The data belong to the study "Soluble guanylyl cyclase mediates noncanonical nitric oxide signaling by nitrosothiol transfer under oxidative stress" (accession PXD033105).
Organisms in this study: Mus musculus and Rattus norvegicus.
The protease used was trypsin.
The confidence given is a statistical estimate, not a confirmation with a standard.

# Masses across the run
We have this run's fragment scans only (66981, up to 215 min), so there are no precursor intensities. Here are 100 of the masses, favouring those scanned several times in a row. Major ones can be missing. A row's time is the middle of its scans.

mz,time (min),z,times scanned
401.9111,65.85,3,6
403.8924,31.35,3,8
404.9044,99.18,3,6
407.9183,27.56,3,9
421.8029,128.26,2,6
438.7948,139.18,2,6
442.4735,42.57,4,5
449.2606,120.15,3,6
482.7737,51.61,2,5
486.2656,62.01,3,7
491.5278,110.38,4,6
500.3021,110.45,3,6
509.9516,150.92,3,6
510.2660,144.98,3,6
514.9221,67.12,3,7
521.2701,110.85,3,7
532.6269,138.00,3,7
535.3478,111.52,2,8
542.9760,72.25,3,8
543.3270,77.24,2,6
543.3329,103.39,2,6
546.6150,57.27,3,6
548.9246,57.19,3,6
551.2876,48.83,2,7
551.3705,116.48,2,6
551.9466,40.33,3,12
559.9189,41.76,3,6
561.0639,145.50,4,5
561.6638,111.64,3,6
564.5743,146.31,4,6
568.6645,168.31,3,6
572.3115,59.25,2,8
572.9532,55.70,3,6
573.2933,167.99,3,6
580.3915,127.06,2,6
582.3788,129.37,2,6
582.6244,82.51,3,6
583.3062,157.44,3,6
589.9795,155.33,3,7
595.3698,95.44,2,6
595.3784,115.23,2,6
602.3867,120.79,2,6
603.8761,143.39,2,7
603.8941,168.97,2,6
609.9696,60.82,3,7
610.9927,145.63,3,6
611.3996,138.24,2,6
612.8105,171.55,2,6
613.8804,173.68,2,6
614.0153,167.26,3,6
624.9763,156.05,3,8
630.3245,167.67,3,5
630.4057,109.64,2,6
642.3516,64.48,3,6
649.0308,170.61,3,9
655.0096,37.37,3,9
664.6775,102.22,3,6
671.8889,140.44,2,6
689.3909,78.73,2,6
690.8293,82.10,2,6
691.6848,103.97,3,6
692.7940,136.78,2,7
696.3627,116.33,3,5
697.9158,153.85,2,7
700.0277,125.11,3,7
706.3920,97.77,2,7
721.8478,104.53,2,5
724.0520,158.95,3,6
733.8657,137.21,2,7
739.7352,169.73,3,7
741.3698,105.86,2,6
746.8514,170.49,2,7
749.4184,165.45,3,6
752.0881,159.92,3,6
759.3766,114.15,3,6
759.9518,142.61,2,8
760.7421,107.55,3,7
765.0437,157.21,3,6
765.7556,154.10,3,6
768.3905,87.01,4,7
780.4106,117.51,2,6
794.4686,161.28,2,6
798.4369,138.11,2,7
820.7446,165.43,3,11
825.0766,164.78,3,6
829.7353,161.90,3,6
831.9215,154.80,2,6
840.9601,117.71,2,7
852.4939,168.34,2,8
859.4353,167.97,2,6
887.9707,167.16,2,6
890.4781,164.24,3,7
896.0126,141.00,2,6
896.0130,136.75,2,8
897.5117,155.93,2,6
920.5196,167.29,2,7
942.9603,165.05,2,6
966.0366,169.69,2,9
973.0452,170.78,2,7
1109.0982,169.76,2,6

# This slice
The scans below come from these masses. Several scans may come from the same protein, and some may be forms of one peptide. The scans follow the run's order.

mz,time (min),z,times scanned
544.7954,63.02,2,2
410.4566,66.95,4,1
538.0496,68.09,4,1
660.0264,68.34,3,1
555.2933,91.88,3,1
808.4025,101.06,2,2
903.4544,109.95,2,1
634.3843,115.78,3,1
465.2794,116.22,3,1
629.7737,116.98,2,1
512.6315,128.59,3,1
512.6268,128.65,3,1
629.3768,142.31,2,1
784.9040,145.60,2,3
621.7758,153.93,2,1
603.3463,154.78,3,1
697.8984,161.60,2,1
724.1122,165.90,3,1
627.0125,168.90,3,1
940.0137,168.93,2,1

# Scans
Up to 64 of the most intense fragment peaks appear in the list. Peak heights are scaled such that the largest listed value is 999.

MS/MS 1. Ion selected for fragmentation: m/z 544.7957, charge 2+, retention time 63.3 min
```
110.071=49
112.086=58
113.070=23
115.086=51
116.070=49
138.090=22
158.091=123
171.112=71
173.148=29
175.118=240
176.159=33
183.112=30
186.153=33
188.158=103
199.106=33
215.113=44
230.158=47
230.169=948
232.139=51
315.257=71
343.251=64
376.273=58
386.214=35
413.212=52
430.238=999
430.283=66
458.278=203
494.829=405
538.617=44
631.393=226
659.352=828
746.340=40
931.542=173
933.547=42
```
Sequence: (tmt)-ISGGDPTGR - almost certain
From: Cadherin-2 (Cdh2, Q9Z1Y3, Rattus norvegicus)
Ion assignments:
* 175.118 = y1
* 232.139 = y2
* 430.238 = y4
* 746.340 = y8
* 343.251 = b1
* 430.283 = b2
* 659.352 = b5
* 158.091 = y1-NH3
* 215.113 = y2-NH3
* 413.212 = y4-NH3
* 315.257 = a1
* 171.112 = internal PT-CO
* 199.106 = internal PT
* 112.086 = Imm-R-NH3
* 230.169 = cleaved tag

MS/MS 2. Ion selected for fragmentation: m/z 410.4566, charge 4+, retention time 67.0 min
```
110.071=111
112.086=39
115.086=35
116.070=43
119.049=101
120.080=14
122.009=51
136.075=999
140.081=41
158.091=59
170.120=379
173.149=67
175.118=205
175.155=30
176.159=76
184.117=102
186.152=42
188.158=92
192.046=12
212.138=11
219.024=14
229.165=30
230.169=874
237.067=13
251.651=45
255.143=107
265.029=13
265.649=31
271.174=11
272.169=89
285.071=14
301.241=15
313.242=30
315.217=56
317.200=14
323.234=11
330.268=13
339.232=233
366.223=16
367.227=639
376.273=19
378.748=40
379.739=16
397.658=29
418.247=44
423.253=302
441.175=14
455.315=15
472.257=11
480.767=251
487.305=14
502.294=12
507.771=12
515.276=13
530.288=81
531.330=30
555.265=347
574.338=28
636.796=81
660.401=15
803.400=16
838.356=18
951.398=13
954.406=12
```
Sequence: (tmt)-HYC(mmts)DSEK(tmt)PR - almost certain
From: Testin (Tes, Q2LAP6, Rattus norvegicus)
Ion assignments:
* 175.118 = y1
* 272.169 = y2
* 315.217 = y3++
* 379.739 = y4++
* 423.253 = y5++
* 480.767 = y6++
* 555.265 = y7++
* 636.796 = y8++
* 367.227 = b1
* 184.117 = b1++
* 530.288 = b2
* 265.649 = b2++
* 397.658 = b4++
* 441.175 = b5++
* 158.091 = y1-NH3
* 255.143 = y2-NH3
* 472.257 = y6-NH3++
* 339.232 = a1
* 502.294 = a2
* 265.029 = internal C(mmts)D
* 455.315 = internal K(tmt)P
* 487.305 = internal EK(tmt)
* 574.338 = internal SEK(tmt)
* 110.071 = Imm-H
* 112.086 = Imm-R-NH3
* 136.075 = Imm-Y
* 230.169 = cleaved tag

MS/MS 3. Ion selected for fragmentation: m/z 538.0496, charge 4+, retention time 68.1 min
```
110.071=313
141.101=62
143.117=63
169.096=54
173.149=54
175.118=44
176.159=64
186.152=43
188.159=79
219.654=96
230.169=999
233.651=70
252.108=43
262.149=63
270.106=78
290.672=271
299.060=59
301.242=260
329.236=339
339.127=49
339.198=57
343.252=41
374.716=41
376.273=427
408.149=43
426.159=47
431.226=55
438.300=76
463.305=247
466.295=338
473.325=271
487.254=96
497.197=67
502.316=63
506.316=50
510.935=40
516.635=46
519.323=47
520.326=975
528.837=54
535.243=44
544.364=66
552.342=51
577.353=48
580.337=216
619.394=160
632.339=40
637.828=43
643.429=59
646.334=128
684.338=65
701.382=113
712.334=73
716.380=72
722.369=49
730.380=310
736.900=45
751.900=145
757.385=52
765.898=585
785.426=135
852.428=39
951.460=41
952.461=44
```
Sequence: (tmt)-VHNPAGDRNTPAAVGSK(tmt) - almost certain
From: Testin (Tes, Q2LAP6, Rattus norvegicus)
Ion assignments:
* 376.273 = y1
* 463.305 = y2
* 520.326 = y3
* 619.394 = y4
* 701.382 = y12++
* 736.900 = y13++
* 785.426 = y14++
* 329.236 = b1
* 466.295 = b2
* 233.651 = b2++
* 580.337 = b3
* 290.672 = b3++
* 339.198 = b4++
* 374.716 = b5++
* 646.334 = b10++
* 431.226 = b10+++
* 730.380 = b12++
* 487.254 = b12+++
* 765.898 = b13++
* 510.935 = b13+++
* 502.316 = y3-H2O
* 637.828 = b10-NH3++
* 757.385 = b13-NH3++
* 301.242 = a1
* 438.300 = a2
* 552.342 = a3
* 141.101 = internal PA-CO
* 169.096 = internal PA
* 252.108 = internal HN
* 110.071 = Imm-H
* 230.169 = cleaved tag

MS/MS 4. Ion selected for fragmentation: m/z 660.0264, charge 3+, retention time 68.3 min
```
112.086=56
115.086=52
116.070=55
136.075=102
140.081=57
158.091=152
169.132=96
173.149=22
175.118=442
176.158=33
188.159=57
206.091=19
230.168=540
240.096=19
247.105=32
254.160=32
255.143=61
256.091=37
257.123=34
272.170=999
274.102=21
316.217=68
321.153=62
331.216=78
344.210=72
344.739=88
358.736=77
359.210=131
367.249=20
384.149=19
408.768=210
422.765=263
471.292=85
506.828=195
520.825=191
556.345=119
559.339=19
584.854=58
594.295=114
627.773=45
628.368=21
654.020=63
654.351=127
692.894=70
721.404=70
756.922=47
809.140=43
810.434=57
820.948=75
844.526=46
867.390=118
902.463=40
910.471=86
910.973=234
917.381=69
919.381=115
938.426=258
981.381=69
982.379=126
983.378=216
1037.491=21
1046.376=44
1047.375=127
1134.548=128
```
Sequence: (tmt)-EK(tmt)QPVAGSEGAQYR - almost certain
From: Testin (Tes, Q2LAP6, Rattus norvegicus)
Ion assignments:
* 175.118 = y1
* 594.295 = y5
* 867.390 = y8
* 938.426 = y9
* 1037.491 = y10
* 1134.548 = y11
* 810.434 = y13++
* 359.210 = b1
* 358.736 = b2++
* 844.526 = b3
* 422.765 = b3++
* 471.292 = b4++
* 520.825 = b5++
* 556.345 = b6++
* 584.854 = b7++
* 628.368 = b8++
* 692.894 = b9++
* 721.404 = b10++
* 756.922 = b11++
* 820.948 = b12++
* 158.091 = y1-NH3
* 321.153 = y2-NH3
* 331.216 = a1
* 654.020 = p-H2O+++
* 654.351 = p-NH3+++
* 256.091 = internal GSE-H2O
* 257.123 = internal GAQ
* 274.102 = internal GSE
* 112.086 = Imm-R-NH3
* 136.075 = Imm-Y
* 230.168 = cleaved tag

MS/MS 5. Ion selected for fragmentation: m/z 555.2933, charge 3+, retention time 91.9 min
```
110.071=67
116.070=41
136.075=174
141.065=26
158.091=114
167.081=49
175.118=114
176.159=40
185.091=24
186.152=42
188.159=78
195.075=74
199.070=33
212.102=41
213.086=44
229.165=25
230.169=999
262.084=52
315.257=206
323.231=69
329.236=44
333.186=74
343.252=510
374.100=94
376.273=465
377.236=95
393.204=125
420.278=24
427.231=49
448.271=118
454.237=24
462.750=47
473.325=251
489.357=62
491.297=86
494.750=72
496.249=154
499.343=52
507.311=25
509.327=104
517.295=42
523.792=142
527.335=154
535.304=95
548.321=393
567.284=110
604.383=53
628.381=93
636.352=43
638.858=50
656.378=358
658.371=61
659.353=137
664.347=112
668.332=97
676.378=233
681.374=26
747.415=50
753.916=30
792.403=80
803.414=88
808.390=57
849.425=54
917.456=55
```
Sequence: (tmt)-LPSEM(ox)NAQGDK(tmt) - almost certain
From: Testin (Tes, Q2LAP6, Rattus norvegicus)
Ion assignments:
* 376.273 = y1
* 491.297 = y2
* 548.321 = y3
* 676.378 = y4
* 747.415 = y5
* 343.252 = b1
* 527.335 = b3
* 656.378 = b4
* 803.414 = b5
* 917.456 = b6
* 658.371 = y4-H2O
* 659.353 = y4-NH3
* 509.327 = b3-H2O
* 315.257 = a1
* 499.343 = a3
* 628.381 = a4
* 167.081 = internal PS-H2O
* 185.091 = internal PS
* 262.084 = internal M(ox)N
* 230.169 = cleaved tag

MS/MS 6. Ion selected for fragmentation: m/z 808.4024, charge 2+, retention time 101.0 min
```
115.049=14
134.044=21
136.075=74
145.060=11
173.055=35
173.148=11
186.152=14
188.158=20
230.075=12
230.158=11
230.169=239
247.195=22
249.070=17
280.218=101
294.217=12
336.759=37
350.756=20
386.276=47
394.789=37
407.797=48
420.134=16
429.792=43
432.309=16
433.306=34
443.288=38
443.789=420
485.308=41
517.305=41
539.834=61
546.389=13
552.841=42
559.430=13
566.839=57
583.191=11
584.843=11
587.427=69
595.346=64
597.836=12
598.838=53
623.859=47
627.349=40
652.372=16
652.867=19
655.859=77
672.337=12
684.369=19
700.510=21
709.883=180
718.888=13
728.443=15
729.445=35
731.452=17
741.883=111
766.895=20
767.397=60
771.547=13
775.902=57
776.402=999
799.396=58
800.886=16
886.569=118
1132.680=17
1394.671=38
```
Sequence: (tmt)-K(tmt)LADM(ox)YGGGDD - almost certain
From: Cadherin-2 (Cdh2, Q9Z1Y3, Rattus norvegicus)
Ion assignments:
* 134.044 = y1
* 249.070 = y2
* 420.134 = y5
* 583.191 = y6
* 587.427 = b1
* 700.510 = b2
* 771.547 = b3
* 886.569 = b4
* 517.305 = b5++
* 598.838 = b6++
* 627.349 = b7++
* 655.859 = b8++
* 684.369 = b9++
* 741.883 = b10++
* 559.430 = a1
* 776.402 = p-CH4SO++
* 799.396 = p-H2O++
* 136.075 = Imm-Y
* 230.169 = cleaved tag

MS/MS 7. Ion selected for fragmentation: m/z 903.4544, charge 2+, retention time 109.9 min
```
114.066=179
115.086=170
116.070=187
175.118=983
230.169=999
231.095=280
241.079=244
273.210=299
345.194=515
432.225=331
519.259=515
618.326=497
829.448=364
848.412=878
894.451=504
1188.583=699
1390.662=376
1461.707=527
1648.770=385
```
Sequence: (tmt)-DSSVTEEGVQEAVAR - almost certain
From: Malonyl-CoA-acyl carrier protein transacylase (Mcat, D3ZPF2, Rattus norvegicus)
Ion assignments:
* 175.118 = y1
* 829.448 = y8
* 1188.583 = y11
* 345.194 = b1
* 432.225 = b2
* 519.259 = b3
* 618.326 = b4
* 848.412 = b6
* 1390.662 = b11
* 1461.707 = b12
* 894.451 = p-H2O++
* 231.095 = internal TE
* 230.169 = cleaved tag

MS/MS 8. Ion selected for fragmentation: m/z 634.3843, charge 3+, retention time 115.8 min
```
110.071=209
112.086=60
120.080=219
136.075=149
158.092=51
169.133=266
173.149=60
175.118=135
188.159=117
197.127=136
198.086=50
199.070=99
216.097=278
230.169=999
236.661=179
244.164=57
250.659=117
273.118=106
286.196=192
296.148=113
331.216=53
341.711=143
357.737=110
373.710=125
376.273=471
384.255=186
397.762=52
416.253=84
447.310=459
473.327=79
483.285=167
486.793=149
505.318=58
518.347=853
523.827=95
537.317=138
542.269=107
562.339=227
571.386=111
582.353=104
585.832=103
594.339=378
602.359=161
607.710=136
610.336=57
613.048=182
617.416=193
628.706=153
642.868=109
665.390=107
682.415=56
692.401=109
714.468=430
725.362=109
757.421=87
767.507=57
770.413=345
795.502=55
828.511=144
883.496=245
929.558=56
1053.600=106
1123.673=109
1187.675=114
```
Sequence: (tmt)-RNVM(ox)ILTNPVAAK(tmt) - almost certain
From: Testin (Tes, Q2LAP6, Rattus norvegicus)
Ion assignments:
* 376.273 = y1
* 447.310 = y2
* 518.347 = y3
* 617.416 = y4
* 714.468 = y5
* 357.737 = y5++
* 828.511 = y6
* 929.558 = y7
* 250.659 = b2++
* 373.710 = b4++
* 486.793 = b6++
* 537.317 = b7++
* 1187.675 = b8
* 594.339 = b8++
* 642.868 = b9++
* 692.401 = b10++
* 483.285 = b2-NH3
* 582.353 = b3-NH3
* 682.415 = b4-CH4SO
* 795.502 = b5-CH4SO
* 1123.673 = b8-CH4SO
* 585.832 = b8-NH3++
* 571.386 = a3
* 613.048 = p-CH4SO+++
* 628.706 = p-NH3+++
* 169.133 = internal PV-CO
* 197.127 = internal PV
* 198.086 = internal TN-H2O
* 216.097 = internal TN
* 112.086 = Imm-R-NH3
* 230.169 = cleaved tag

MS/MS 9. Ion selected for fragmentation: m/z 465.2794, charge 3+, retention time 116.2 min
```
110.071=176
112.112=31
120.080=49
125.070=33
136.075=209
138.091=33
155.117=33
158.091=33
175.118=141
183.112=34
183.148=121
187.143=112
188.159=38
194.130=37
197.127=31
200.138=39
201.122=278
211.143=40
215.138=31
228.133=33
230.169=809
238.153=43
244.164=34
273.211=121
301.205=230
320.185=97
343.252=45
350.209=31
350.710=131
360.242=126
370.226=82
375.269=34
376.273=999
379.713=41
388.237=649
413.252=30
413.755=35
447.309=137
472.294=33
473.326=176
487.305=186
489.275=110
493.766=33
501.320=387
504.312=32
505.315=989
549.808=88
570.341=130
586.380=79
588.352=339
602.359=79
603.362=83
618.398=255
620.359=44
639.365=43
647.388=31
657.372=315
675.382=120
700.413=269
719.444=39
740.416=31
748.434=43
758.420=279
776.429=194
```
Sequence: (tmt)-ASLSSTLEK(tmt) - almost certain
From: Uveal autoantigen with coiled-coil domains and ankyrin repeats (Uaca, A6J551, Rattus norvegicus)
Ion assignments:
* 376.273 = y1
* 505.315 = y2
* 618.398 = y3
* 719.444 = y4
* 301.205 = b1
* 388.237 = b2
* 501.320 = b3
* 588.352 = b4
* 675.382 = b5
* 776.429 = b6
* 487.305 = y2-H2O
* 370.226 = b2-H2O
* 570.341 = b4-H2O
* 657.372 = b5-H2O
* 758.420 = b6-H2O
* 273.211 = a1
* 360.242 = a2
* 473.326 = a3
* 647.388 = a5
* 748.434 = a6
* 183.112 = internal SL-H2O
* 187.143 = internal TL-CO
* 197.127 = internal TL-H2O
* 201.122 = internal SL
* 215.138 = internal TL
* 230.169 = cleaved tag

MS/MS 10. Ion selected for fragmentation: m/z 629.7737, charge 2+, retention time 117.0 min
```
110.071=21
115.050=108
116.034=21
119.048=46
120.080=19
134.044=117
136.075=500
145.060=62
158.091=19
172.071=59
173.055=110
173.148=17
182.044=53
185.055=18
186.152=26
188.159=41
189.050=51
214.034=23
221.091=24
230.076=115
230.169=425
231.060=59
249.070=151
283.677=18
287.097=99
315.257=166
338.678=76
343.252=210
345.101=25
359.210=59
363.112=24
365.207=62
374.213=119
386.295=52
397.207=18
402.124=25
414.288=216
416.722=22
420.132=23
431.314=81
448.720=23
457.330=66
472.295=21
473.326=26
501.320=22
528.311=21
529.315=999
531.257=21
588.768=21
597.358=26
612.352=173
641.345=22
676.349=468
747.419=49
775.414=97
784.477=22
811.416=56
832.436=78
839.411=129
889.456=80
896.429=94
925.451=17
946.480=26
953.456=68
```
Against scan 6, the neutral mass is about 357.26 Da lighter. Recurring here: that scan's y1, y2 and y5. Moved by the same mass: scan 6's b2 to 343.252 (b1 here), b3 to 414.288 (b2 here), b4 to 529.315 (b3 here).
Sequence: (tmt)-LADM(ox)YGGGDD - almost certain
From: Cadherin-2 (Cdh2, Q9Z1Y3, Rattus norvegicus)
Ion assignments:
* 134.044 = y1
* 249.070 = y2
* 363.112 = y4
* 420.132 = y5
* 343.252 = b1
* 414.288 = b2
* 529.315 = b3
* 676.349 = b4
* 839.411 = b5
* 896.429 = b6
* 953.456 = b7
* 116.034 = y1-H2O
* 231.060 = y2-H2O
* 345.101 = y4-H2O
* 402.124 = y5-H2O
* 612.352 = b4-CH4SO
* 775.414 = b5-CH4SO
* 832.436 = b6-CH4SO
* 889.456 = b7-CH4SO
* 946.480 = b8-CH4SO
* 315.257 = a1
* 386.295 = a2
* 501.320 = a3
* 811.416 = a5
* 115.050 = internal GG
* 145.060 = internal GD-CO
* 172.071 = internal GGG
* 173.055 = internal GD
* 221.091 = internal YG
* 230.076 = internal GGD
* 287.097 = internal GGGD
* 136.075 = Imm-Y
* 230.169 = cleaved tag

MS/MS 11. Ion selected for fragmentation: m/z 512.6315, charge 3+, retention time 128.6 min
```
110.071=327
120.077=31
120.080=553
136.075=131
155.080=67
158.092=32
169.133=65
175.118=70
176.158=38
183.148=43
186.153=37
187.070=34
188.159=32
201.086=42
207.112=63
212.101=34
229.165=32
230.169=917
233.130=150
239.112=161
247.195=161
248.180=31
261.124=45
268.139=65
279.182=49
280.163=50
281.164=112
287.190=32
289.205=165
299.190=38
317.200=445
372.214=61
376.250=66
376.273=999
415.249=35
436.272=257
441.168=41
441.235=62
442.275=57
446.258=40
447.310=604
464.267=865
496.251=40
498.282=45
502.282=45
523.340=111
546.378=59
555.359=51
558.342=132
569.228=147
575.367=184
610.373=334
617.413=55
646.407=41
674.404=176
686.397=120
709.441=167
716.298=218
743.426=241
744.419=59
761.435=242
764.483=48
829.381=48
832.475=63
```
Sequence: (tmt)-SFPLSAEQAK(tmt) - almost certain
From: Cadherin-2 (Cdh2, Q9Z1Y3, Rattus norvegicus)
Ion assignments:
* 376.273 = y1
* 447.310 = y2
* 575.367 = y3
* 317.200 = b1
* 464.267 = b2
* 674.404 = b4
* 761.435 = b5
* 832.475 = b6
* 558.342 = y3-NH3
* 686.397 = y4-H2O
* 446.258 = b2-H2O
* 743.426 = b5-H2O
* 289.205 = a1
* 436.272 = a2
* 646.407 = a4
* 201.086 = internal AE
* 120.080 = Imm-F
* 230.169 = cleaved tag

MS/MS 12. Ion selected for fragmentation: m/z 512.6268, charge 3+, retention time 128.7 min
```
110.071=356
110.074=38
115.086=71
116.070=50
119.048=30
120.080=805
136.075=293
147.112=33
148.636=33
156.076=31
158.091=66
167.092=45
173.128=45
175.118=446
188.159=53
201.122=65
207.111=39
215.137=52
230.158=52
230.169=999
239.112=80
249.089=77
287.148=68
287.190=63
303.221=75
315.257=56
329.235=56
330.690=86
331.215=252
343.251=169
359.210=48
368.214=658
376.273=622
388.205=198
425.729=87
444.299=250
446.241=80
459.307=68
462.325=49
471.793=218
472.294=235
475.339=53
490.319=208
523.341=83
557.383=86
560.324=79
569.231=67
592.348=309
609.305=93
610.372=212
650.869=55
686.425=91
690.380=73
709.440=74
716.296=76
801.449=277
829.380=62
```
Sequence: (tmt)-TLLEDGTFRVR - almost certain
From: NmrA-like family domain-containing protein 1 (Fragments) (Nmral1, P86172, Rattus norvegicus)
Ion assignments:
* 175.118 = y1
* 368.214 = y6++
* 425.729 = y7++
* 331.215 = b1
* 444.299 = b2
* 557.383 = b3
* 686.425 = b4
* 801.449 = b5
* 158.091 = y1-NH3
* 560.324 = y4-NH3
* 359.210 = y6-H2O++
* 303.221 = a1
* 120.080 = Imm-F
* 230.169 = cleaved tag

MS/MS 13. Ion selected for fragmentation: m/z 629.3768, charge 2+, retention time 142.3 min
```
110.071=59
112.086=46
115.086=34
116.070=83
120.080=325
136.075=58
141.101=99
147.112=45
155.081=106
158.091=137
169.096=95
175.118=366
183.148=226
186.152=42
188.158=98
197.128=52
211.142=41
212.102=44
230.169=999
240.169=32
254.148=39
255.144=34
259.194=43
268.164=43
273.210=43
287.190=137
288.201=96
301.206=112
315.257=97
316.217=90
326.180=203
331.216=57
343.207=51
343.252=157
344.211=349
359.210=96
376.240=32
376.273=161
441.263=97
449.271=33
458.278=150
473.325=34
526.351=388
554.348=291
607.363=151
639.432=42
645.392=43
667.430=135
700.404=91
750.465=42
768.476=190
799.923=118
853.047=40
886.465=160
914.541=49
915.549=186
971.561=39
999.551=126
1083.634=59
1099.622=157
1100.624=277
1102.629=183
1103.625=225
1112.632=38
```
Sequence: (tmt)-GGPILTFPAR - almost certain
From: Kalirin (Kalrn, P97924, Rattus norvegicus) (or a close relative)
Ion assignments:
* 175.118 = y1
* 343.207 = y3
* 914.541 = y8
* 971.561 = y9
* 287.190 = b1
* 344.211 = b2
* 441.263 = b3
* 554.348 = b4
* 667.430 = b5
* 768.476 = b6
* 915.549 = b7
* 1083.634 = b9
* 158.091 = y1-NH3
* 326.180 = y3-NH3
* 750.465 = b6-H2O
* 259.194 = a1
* 316.217 = a2
* 526.351 = a4
* 639.432 = a5
* 268.164 = internal GPI
* 112.086 = Imm-R-NH3
* 120.080 = Imm-F
* 230.169 = cleaved tag

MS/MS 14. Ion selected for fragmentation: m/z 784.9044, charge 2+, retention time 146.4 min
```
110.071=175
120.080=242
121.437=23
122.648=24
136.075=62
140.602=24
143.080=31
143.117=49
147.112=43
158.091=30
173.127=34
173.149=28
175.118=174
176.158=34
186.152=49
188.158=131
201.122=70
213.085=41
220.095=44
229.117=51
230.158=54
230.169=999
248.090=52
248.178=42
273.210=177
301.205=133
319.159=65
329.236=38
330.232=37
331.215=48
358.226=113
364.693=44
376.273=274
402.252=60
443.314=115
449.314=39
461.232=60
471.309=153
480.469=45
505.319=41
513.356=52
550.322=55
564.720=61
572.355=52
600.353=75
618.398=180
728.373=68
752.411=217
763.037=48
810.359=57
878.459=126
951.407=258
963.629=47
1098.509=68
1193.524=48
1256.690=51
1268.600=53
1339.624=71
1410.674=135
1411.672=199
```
Sequence: (tmt)-AGLEC(mmts)SDIEK(tmt) - almost certain
From: Kalirin (Kalrn, P97924, Rattus norvegicus)
Ion assignments:
* 376.273 = y1
* 505.319 = y2
* 618.398 = y3
* 1098.509 = y7
* 1268.600 = y9
* 301.205 = b1
* 358.226 = b2
* 471.309 = b3
* 600.353 = b4
* 951.407 = b7
* 1193.524 = b9
* 273.210 = a1
* 330.232 = a2
* 443.314 = a3
* 572.355 = a4
* 230.169 = cleaved tag

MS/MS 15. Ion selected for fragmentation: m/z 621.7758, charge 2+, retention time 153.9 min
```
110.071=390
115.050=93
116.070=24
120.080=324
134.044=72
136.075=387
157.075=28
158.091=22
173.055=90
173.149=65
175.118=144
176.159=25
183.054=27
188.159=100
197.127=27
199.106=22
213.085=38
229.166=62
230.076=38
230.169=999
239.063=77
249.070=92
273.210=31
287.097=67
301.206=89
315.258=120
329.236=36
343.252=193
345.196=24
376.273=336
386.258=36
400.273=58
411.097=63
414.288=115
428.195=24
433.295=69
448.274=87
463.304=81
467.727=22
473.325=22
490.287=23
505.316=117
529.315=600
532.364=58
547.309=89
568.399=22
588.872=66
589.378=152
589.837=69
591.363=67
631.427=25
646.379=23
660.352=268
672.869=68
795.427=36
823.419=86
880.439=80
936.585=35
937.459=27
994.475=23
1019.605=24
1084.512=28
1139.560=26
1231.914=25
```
Against scan 10, the neutral mass is about 16.00 Da lighter. Recurring here: scan 10's b1, b2, b3, y1 and y2. Shifted by that mass: that scan's b4 to 660.352, b5 to 823.419, b6 to 880.439, b7 to 937.459.
Sequence: (tmt)-LADMYGGGDD - almost certain
From: Cadherin-2 (Cdh2, Q9Z1Y3, Rattus norvegicus)
Ion assignments:
* 134.044 = y1
* 249.070 = y2
* 343.252 = b1
* 414.288 = b2
* 529.315 = b3
* 660.352 = b4
* 823.419 = b5
* 880.439 = b6
* 937.459 = b7
* 994.475 = b8
* 315.258 = a1
* 795.427 = a5
* 230.076 = internal GGD
* 287.097 = internal GGGD
* 136.075 = Imm-Y
* 230.169 = cleaved tag

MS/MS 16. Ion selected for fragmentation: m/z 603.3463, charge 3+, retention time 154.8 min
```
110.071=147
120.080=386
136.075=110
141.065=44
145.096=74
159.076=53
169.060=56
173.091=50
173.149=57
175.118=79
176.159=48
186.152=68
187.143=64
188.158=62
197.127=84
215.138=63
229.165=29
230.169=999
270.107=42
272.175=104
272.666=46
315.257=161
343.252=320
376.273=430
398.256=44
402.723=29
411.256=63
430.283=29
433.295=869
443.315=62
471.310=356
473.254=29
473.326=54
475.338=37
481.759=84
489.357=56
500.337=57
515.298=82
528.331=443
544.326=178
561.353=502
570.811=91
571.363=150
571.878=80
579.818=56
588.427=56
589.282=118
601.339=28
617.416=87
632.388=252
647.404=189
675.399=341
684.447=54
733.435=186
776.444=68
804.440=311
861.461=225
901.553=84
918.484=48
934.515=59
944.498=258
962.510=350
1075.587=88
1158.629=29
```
Sequence: (tmt)-LQGFEGTLTAQGK(tmt) - almost certain
From: Kalirin (Kalrn, P97924, Rattus norvegicus)
Ion assignments:
* 376.273 = y1
* 433.295 = y2
* 561.353 = y3
* 632.388 = y4
* 733.435 = y5
* 343.252 = b1
* 471.310 = b2
* 528.331 = b3
* 675.399 = b4
* 804.440 = b5
* 861.461 = b6
* 962.510 = b7
* 1075.587 = b8
* 544.326 = y3-NH3
* 272.666 = y3-NH3++
* 944.498 = b7-H2O
* 1158.629 = b9-H2O
* 315.257 = a1
* 443.315 = a2
* 500.337 = a3
* 647.404 = a4
* 776.444 = a5
* 934.515 = a7
* 141.065 = internal GT-H2O
* 145.096 = internal TA-CO
* 159.076 = internal GT
* 173.091 = internal TA
* 187.143 = internal TL-CO
* 197.127 = internal TL-H2O
* 215.138 = internal TL
* 120.080 = Imm-F
* 230.169 = cleaved tag

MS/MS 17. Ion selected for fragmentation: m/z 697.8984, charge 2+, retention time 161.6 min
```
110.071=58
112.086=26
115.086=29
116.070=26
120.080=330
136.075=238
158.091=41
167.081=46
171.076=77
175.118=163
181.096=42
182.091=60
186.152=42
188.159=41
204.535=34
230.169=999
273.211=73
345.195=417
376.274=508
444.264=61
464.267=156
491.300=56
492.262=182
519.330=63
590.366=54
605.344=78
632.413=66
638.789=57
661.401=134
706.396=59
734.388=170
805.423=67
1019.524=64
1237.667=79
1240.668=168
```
Sequence: (tmt)-DFIEAVDK(tmt) - almost certain
From: Beta-galactosidase-1-like protein 3 (Glb1l3, Q5XIL5, Rattus norvegicus)
Ion assignments:
* 376.274 = y1
* 491.300 = y2
* 590.366 = y3
* 661.401 = y4
* 345.195 = b1
* 492.262 = b2
* 605.344 = b3
* 734.388 = b4
* 805.423 = b5
* 1019.524 = b7
* 464.267 = a2
* 706.396 = a4
* 120.080 = Imm-F
* 230.169 = cleaved tag

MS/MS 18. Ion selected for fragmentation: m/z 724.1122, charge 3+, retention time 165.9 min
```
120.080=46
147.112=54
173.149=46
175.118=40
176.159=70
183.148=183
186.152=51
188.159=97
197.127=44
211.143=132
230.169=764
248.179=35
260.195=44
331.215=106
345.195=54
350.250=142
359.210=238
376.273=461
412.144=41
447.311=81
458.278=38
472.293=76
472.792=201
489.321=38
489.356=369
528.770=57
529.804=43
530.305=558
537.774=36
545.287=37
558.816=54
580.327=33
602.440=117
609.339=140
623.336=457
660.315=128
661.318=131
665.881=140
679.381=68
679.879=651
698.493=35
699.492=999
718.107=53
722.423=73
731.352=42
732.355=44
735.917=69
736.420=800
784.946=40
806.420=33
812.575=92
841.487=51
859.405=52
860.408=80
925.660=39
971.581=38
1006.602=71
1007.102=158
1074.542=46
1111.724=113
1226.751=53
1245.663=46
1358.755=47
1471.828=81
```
Sequence: (tmt)-ELK(tmt)DNGELLPILK(tmt) as its M+1 isotope - highly likely
From: Glutaredoxin-3 (Glrx3, Q9JLZ1, Rattus norvegicus)
Ion assignments:
* 376.273 = y1
* 489.356 = y2
* 602.440 = y3
* 699.492 = y4
* 350.250 = y4++
* 812.575 = y5
* 925.660 = y6
* 1111.724 = y8
* 359.210 = b1
* 472.293 = b2
* 472.792 = b4++
* 679.381 = b8++
* 331.215 = a1
* 718.107 = p-NH3+++
* 230.169 = cleaved tag
* 679.879 = b8++ iso1

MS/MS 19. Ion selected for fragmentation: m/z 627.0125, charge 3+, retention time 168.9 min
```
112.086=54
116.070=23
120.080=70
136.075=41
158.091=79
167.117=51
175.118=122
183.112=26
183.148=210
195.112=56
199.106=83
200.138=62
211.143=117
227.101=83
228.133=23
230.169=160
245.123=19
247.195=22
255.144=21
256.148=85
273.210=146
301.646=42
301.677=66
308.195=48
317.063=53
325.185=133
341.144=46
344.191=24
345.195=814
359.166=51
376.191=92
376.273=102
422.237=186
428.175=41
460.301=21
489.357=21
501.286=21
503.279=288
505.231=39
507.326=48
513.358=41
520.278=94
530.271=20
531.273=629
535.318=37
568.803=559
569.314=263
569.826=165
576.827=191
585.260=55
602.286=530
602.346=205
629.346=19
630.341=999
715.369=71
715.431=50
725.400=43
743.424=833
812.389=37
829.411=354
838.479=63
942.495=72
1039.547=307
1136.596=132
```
Sequence: (tmt)-DWVIPPINLPENSR - almost certain
From: Cadherin-2 (Cdh2, Q9Z1Y3, Rattus norvegicus)
Ion assignments:
* 175.118 = y1
* 376.191 = y3
* 505.231 = y4
* 602.286 = y5
* 301.646 = y5++
* 715.369 = y6
* 829.411 = y7
* 942.495 = y8
* 1039.547 = y9
* 520.278 = y9++
* 1136.596 = y10
* 568.803 = y10++
* 345.195 = b1
* 531.273 = b2
* 630.341 = b3
* 743.424 = b4
* 158.091 = y1-NH3
* 245.123 = y2-NH3
* 359.166 = y3-NH3
* 585.260 = y5-NH3
* 812.389 = y7-NH3
* 503.279 = a2
* 602.346 = a3
* 715.431 = a4
* 167.117 = internal PP-CO
* 183.148 = internal IP-CO
* 195.112 = internal PP
* 199.106 = internal PE-CO
* 200.138 = internal IN-CO
* 211.143 = internal IP
* 227.101 = internal PE
* 228.133 = internal IN
* 308.195 = internal IPP
* 325.185 = internal PIN
* 341.144 = internal PEN
* 422.237 = internal PPIN
* 428.175 = internal PENS
* 535.318 = internal PPINL
* 112.086 = Imm-R-NH3
* 230.169 = cleaved tag

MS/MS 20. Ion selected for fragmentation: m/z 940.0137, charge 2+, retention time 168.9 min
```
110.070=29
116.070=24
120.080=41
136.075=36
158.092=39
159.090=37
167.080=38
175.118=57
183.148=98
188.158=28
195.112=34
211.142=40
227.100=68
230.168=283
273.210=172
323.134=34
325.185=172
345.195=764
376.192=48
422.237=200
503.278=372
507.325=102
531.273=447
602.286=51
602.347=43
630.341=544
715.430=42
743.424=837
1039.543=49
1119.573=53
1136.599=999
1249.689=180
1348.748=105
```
The same neutral mass as scan 19, at another charge and at about the same time. Recurring here: scan 19's b2, b3, b4, y1, y3, y5, y9 and y10.
Sequence: (tmt)-DWVIPPINLPENSR - almost certain
From: Cadherin-2 (Cdh2, Q9Z1Y3, Rattus norvegicus)
Ion assignments:
* 175.118 = y1
* 376.192 = y3
* 602.286 = y5
* 1039.543 = y9
* 1136.599 = y10
* 1249.689 = y11
* 1348.748 = y12
* 345.195 = b1
* 531.273 = b2
* 630.341 = b3
* 743.424 = b4
* 158.092 = y1-NH3
* 1119.573 = y10-NH3
* 503.278 = a2
* 602.347 = a3
* 715.430 = a4
* 183.148 = internal IP-CO
* 195.112 = internal PP
* 211.142 = internal IP
* 227.100 = internal PE
* 325.185 = internal PIN
* 422.237 = internal PPIN
* 159.090 = Imm-W
* 230.168 = cleaved tag

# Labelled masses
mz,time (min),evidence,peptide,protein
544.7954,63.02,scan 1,(tmt)-ISGGDPTGR,Cdh2
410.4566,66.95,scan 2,(tmt)-HYC(mmts)DSEK(tmt)PR,Tes
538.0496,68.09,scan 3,(tmt)-VHNPAGDRNTPAAVGSK(tmt),Tes
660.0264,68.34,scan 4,(tmt)-EK(tmt)QPVAGSEGAQYR,Tes
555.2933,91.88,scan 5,(tmt)-LPSEM(ox)NAQGDK(tmt),Tes
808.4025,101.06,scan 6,(tmt)-K(tmt)LADM(ox)YGGGDD,Cdh2
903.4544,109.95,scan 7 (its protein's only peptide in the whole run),(tmt)-DSSVTEEGVQEAVAR,Mcat (rests on one peptide)
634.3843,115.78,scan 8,(tmt)-RNVM(ox)ILTNPVAAK(tmt),Tes
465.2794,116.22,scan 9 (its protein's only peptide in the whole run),(tmt)-ASLSSTLEK(tmt),Uaca (rests on one peptide)
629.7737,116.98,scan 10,(tmt)-LADM(ox)YGGGDD,Cdh2
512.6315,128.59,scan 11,(tmt)-SFPLSAEQAK(tmt),Cdh2
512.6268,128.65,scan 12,(tmt)-TLLEDGTFRVR,Nmral1
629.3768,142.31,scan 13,(tmt)-GGPILTFPAR,Kalrn (or a close relative)
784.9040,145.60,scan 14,(tmt)-AGLEC(mmts)SDIEK(tmt),Kalrn
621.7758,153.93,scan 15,(tmt)-LADMYGGGDD,Cdh2
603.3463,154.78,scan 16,(tmt)-LQGFEGTLTAQGK(tmt),Kalrn
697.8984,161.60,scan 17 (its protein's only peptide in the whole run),(tmt)-DFIEAVDK(tmt),Glb1l3 (rests on one peptide)
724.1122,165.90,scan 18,(tmt)-ELK(tmt)DNGELLPILK(tmt) as its M+1 isotope,Glrx3
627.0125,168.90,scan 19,(tmt)-DWVIPPINLPENSR,Cdh2
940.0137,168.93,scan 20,(tmt)-DWVIPPINLPENSR,Cdh2

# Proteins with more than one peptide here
- Scans 1, 6, 10, 11, 15, 19 and 20: 5 peptides of Cadherin-2 (Cdh2, Q9Z1Y3, Rattus norvegicus). These scans cover residues 92-101, 160-173, 422-430 and 896-906 of its 906 residues.
- Scans 2, 3, 4, 5 and 8: 5 peptides of Testin (Tes, Q2LAP6, Rattus norvegicus). These scans cover residues 89-101, 133-146, 194-221 and 290-298 of its 419 residues.
- Scans 13, 14 and 16: 3 peptides of Kalirin (Kalrn, P97924, Rattus norvegicus). These scans cover residues 36-45, 2052-2061 and 2082-2094 of its 2959 residues. 1 of the peptides could also come from a close relative.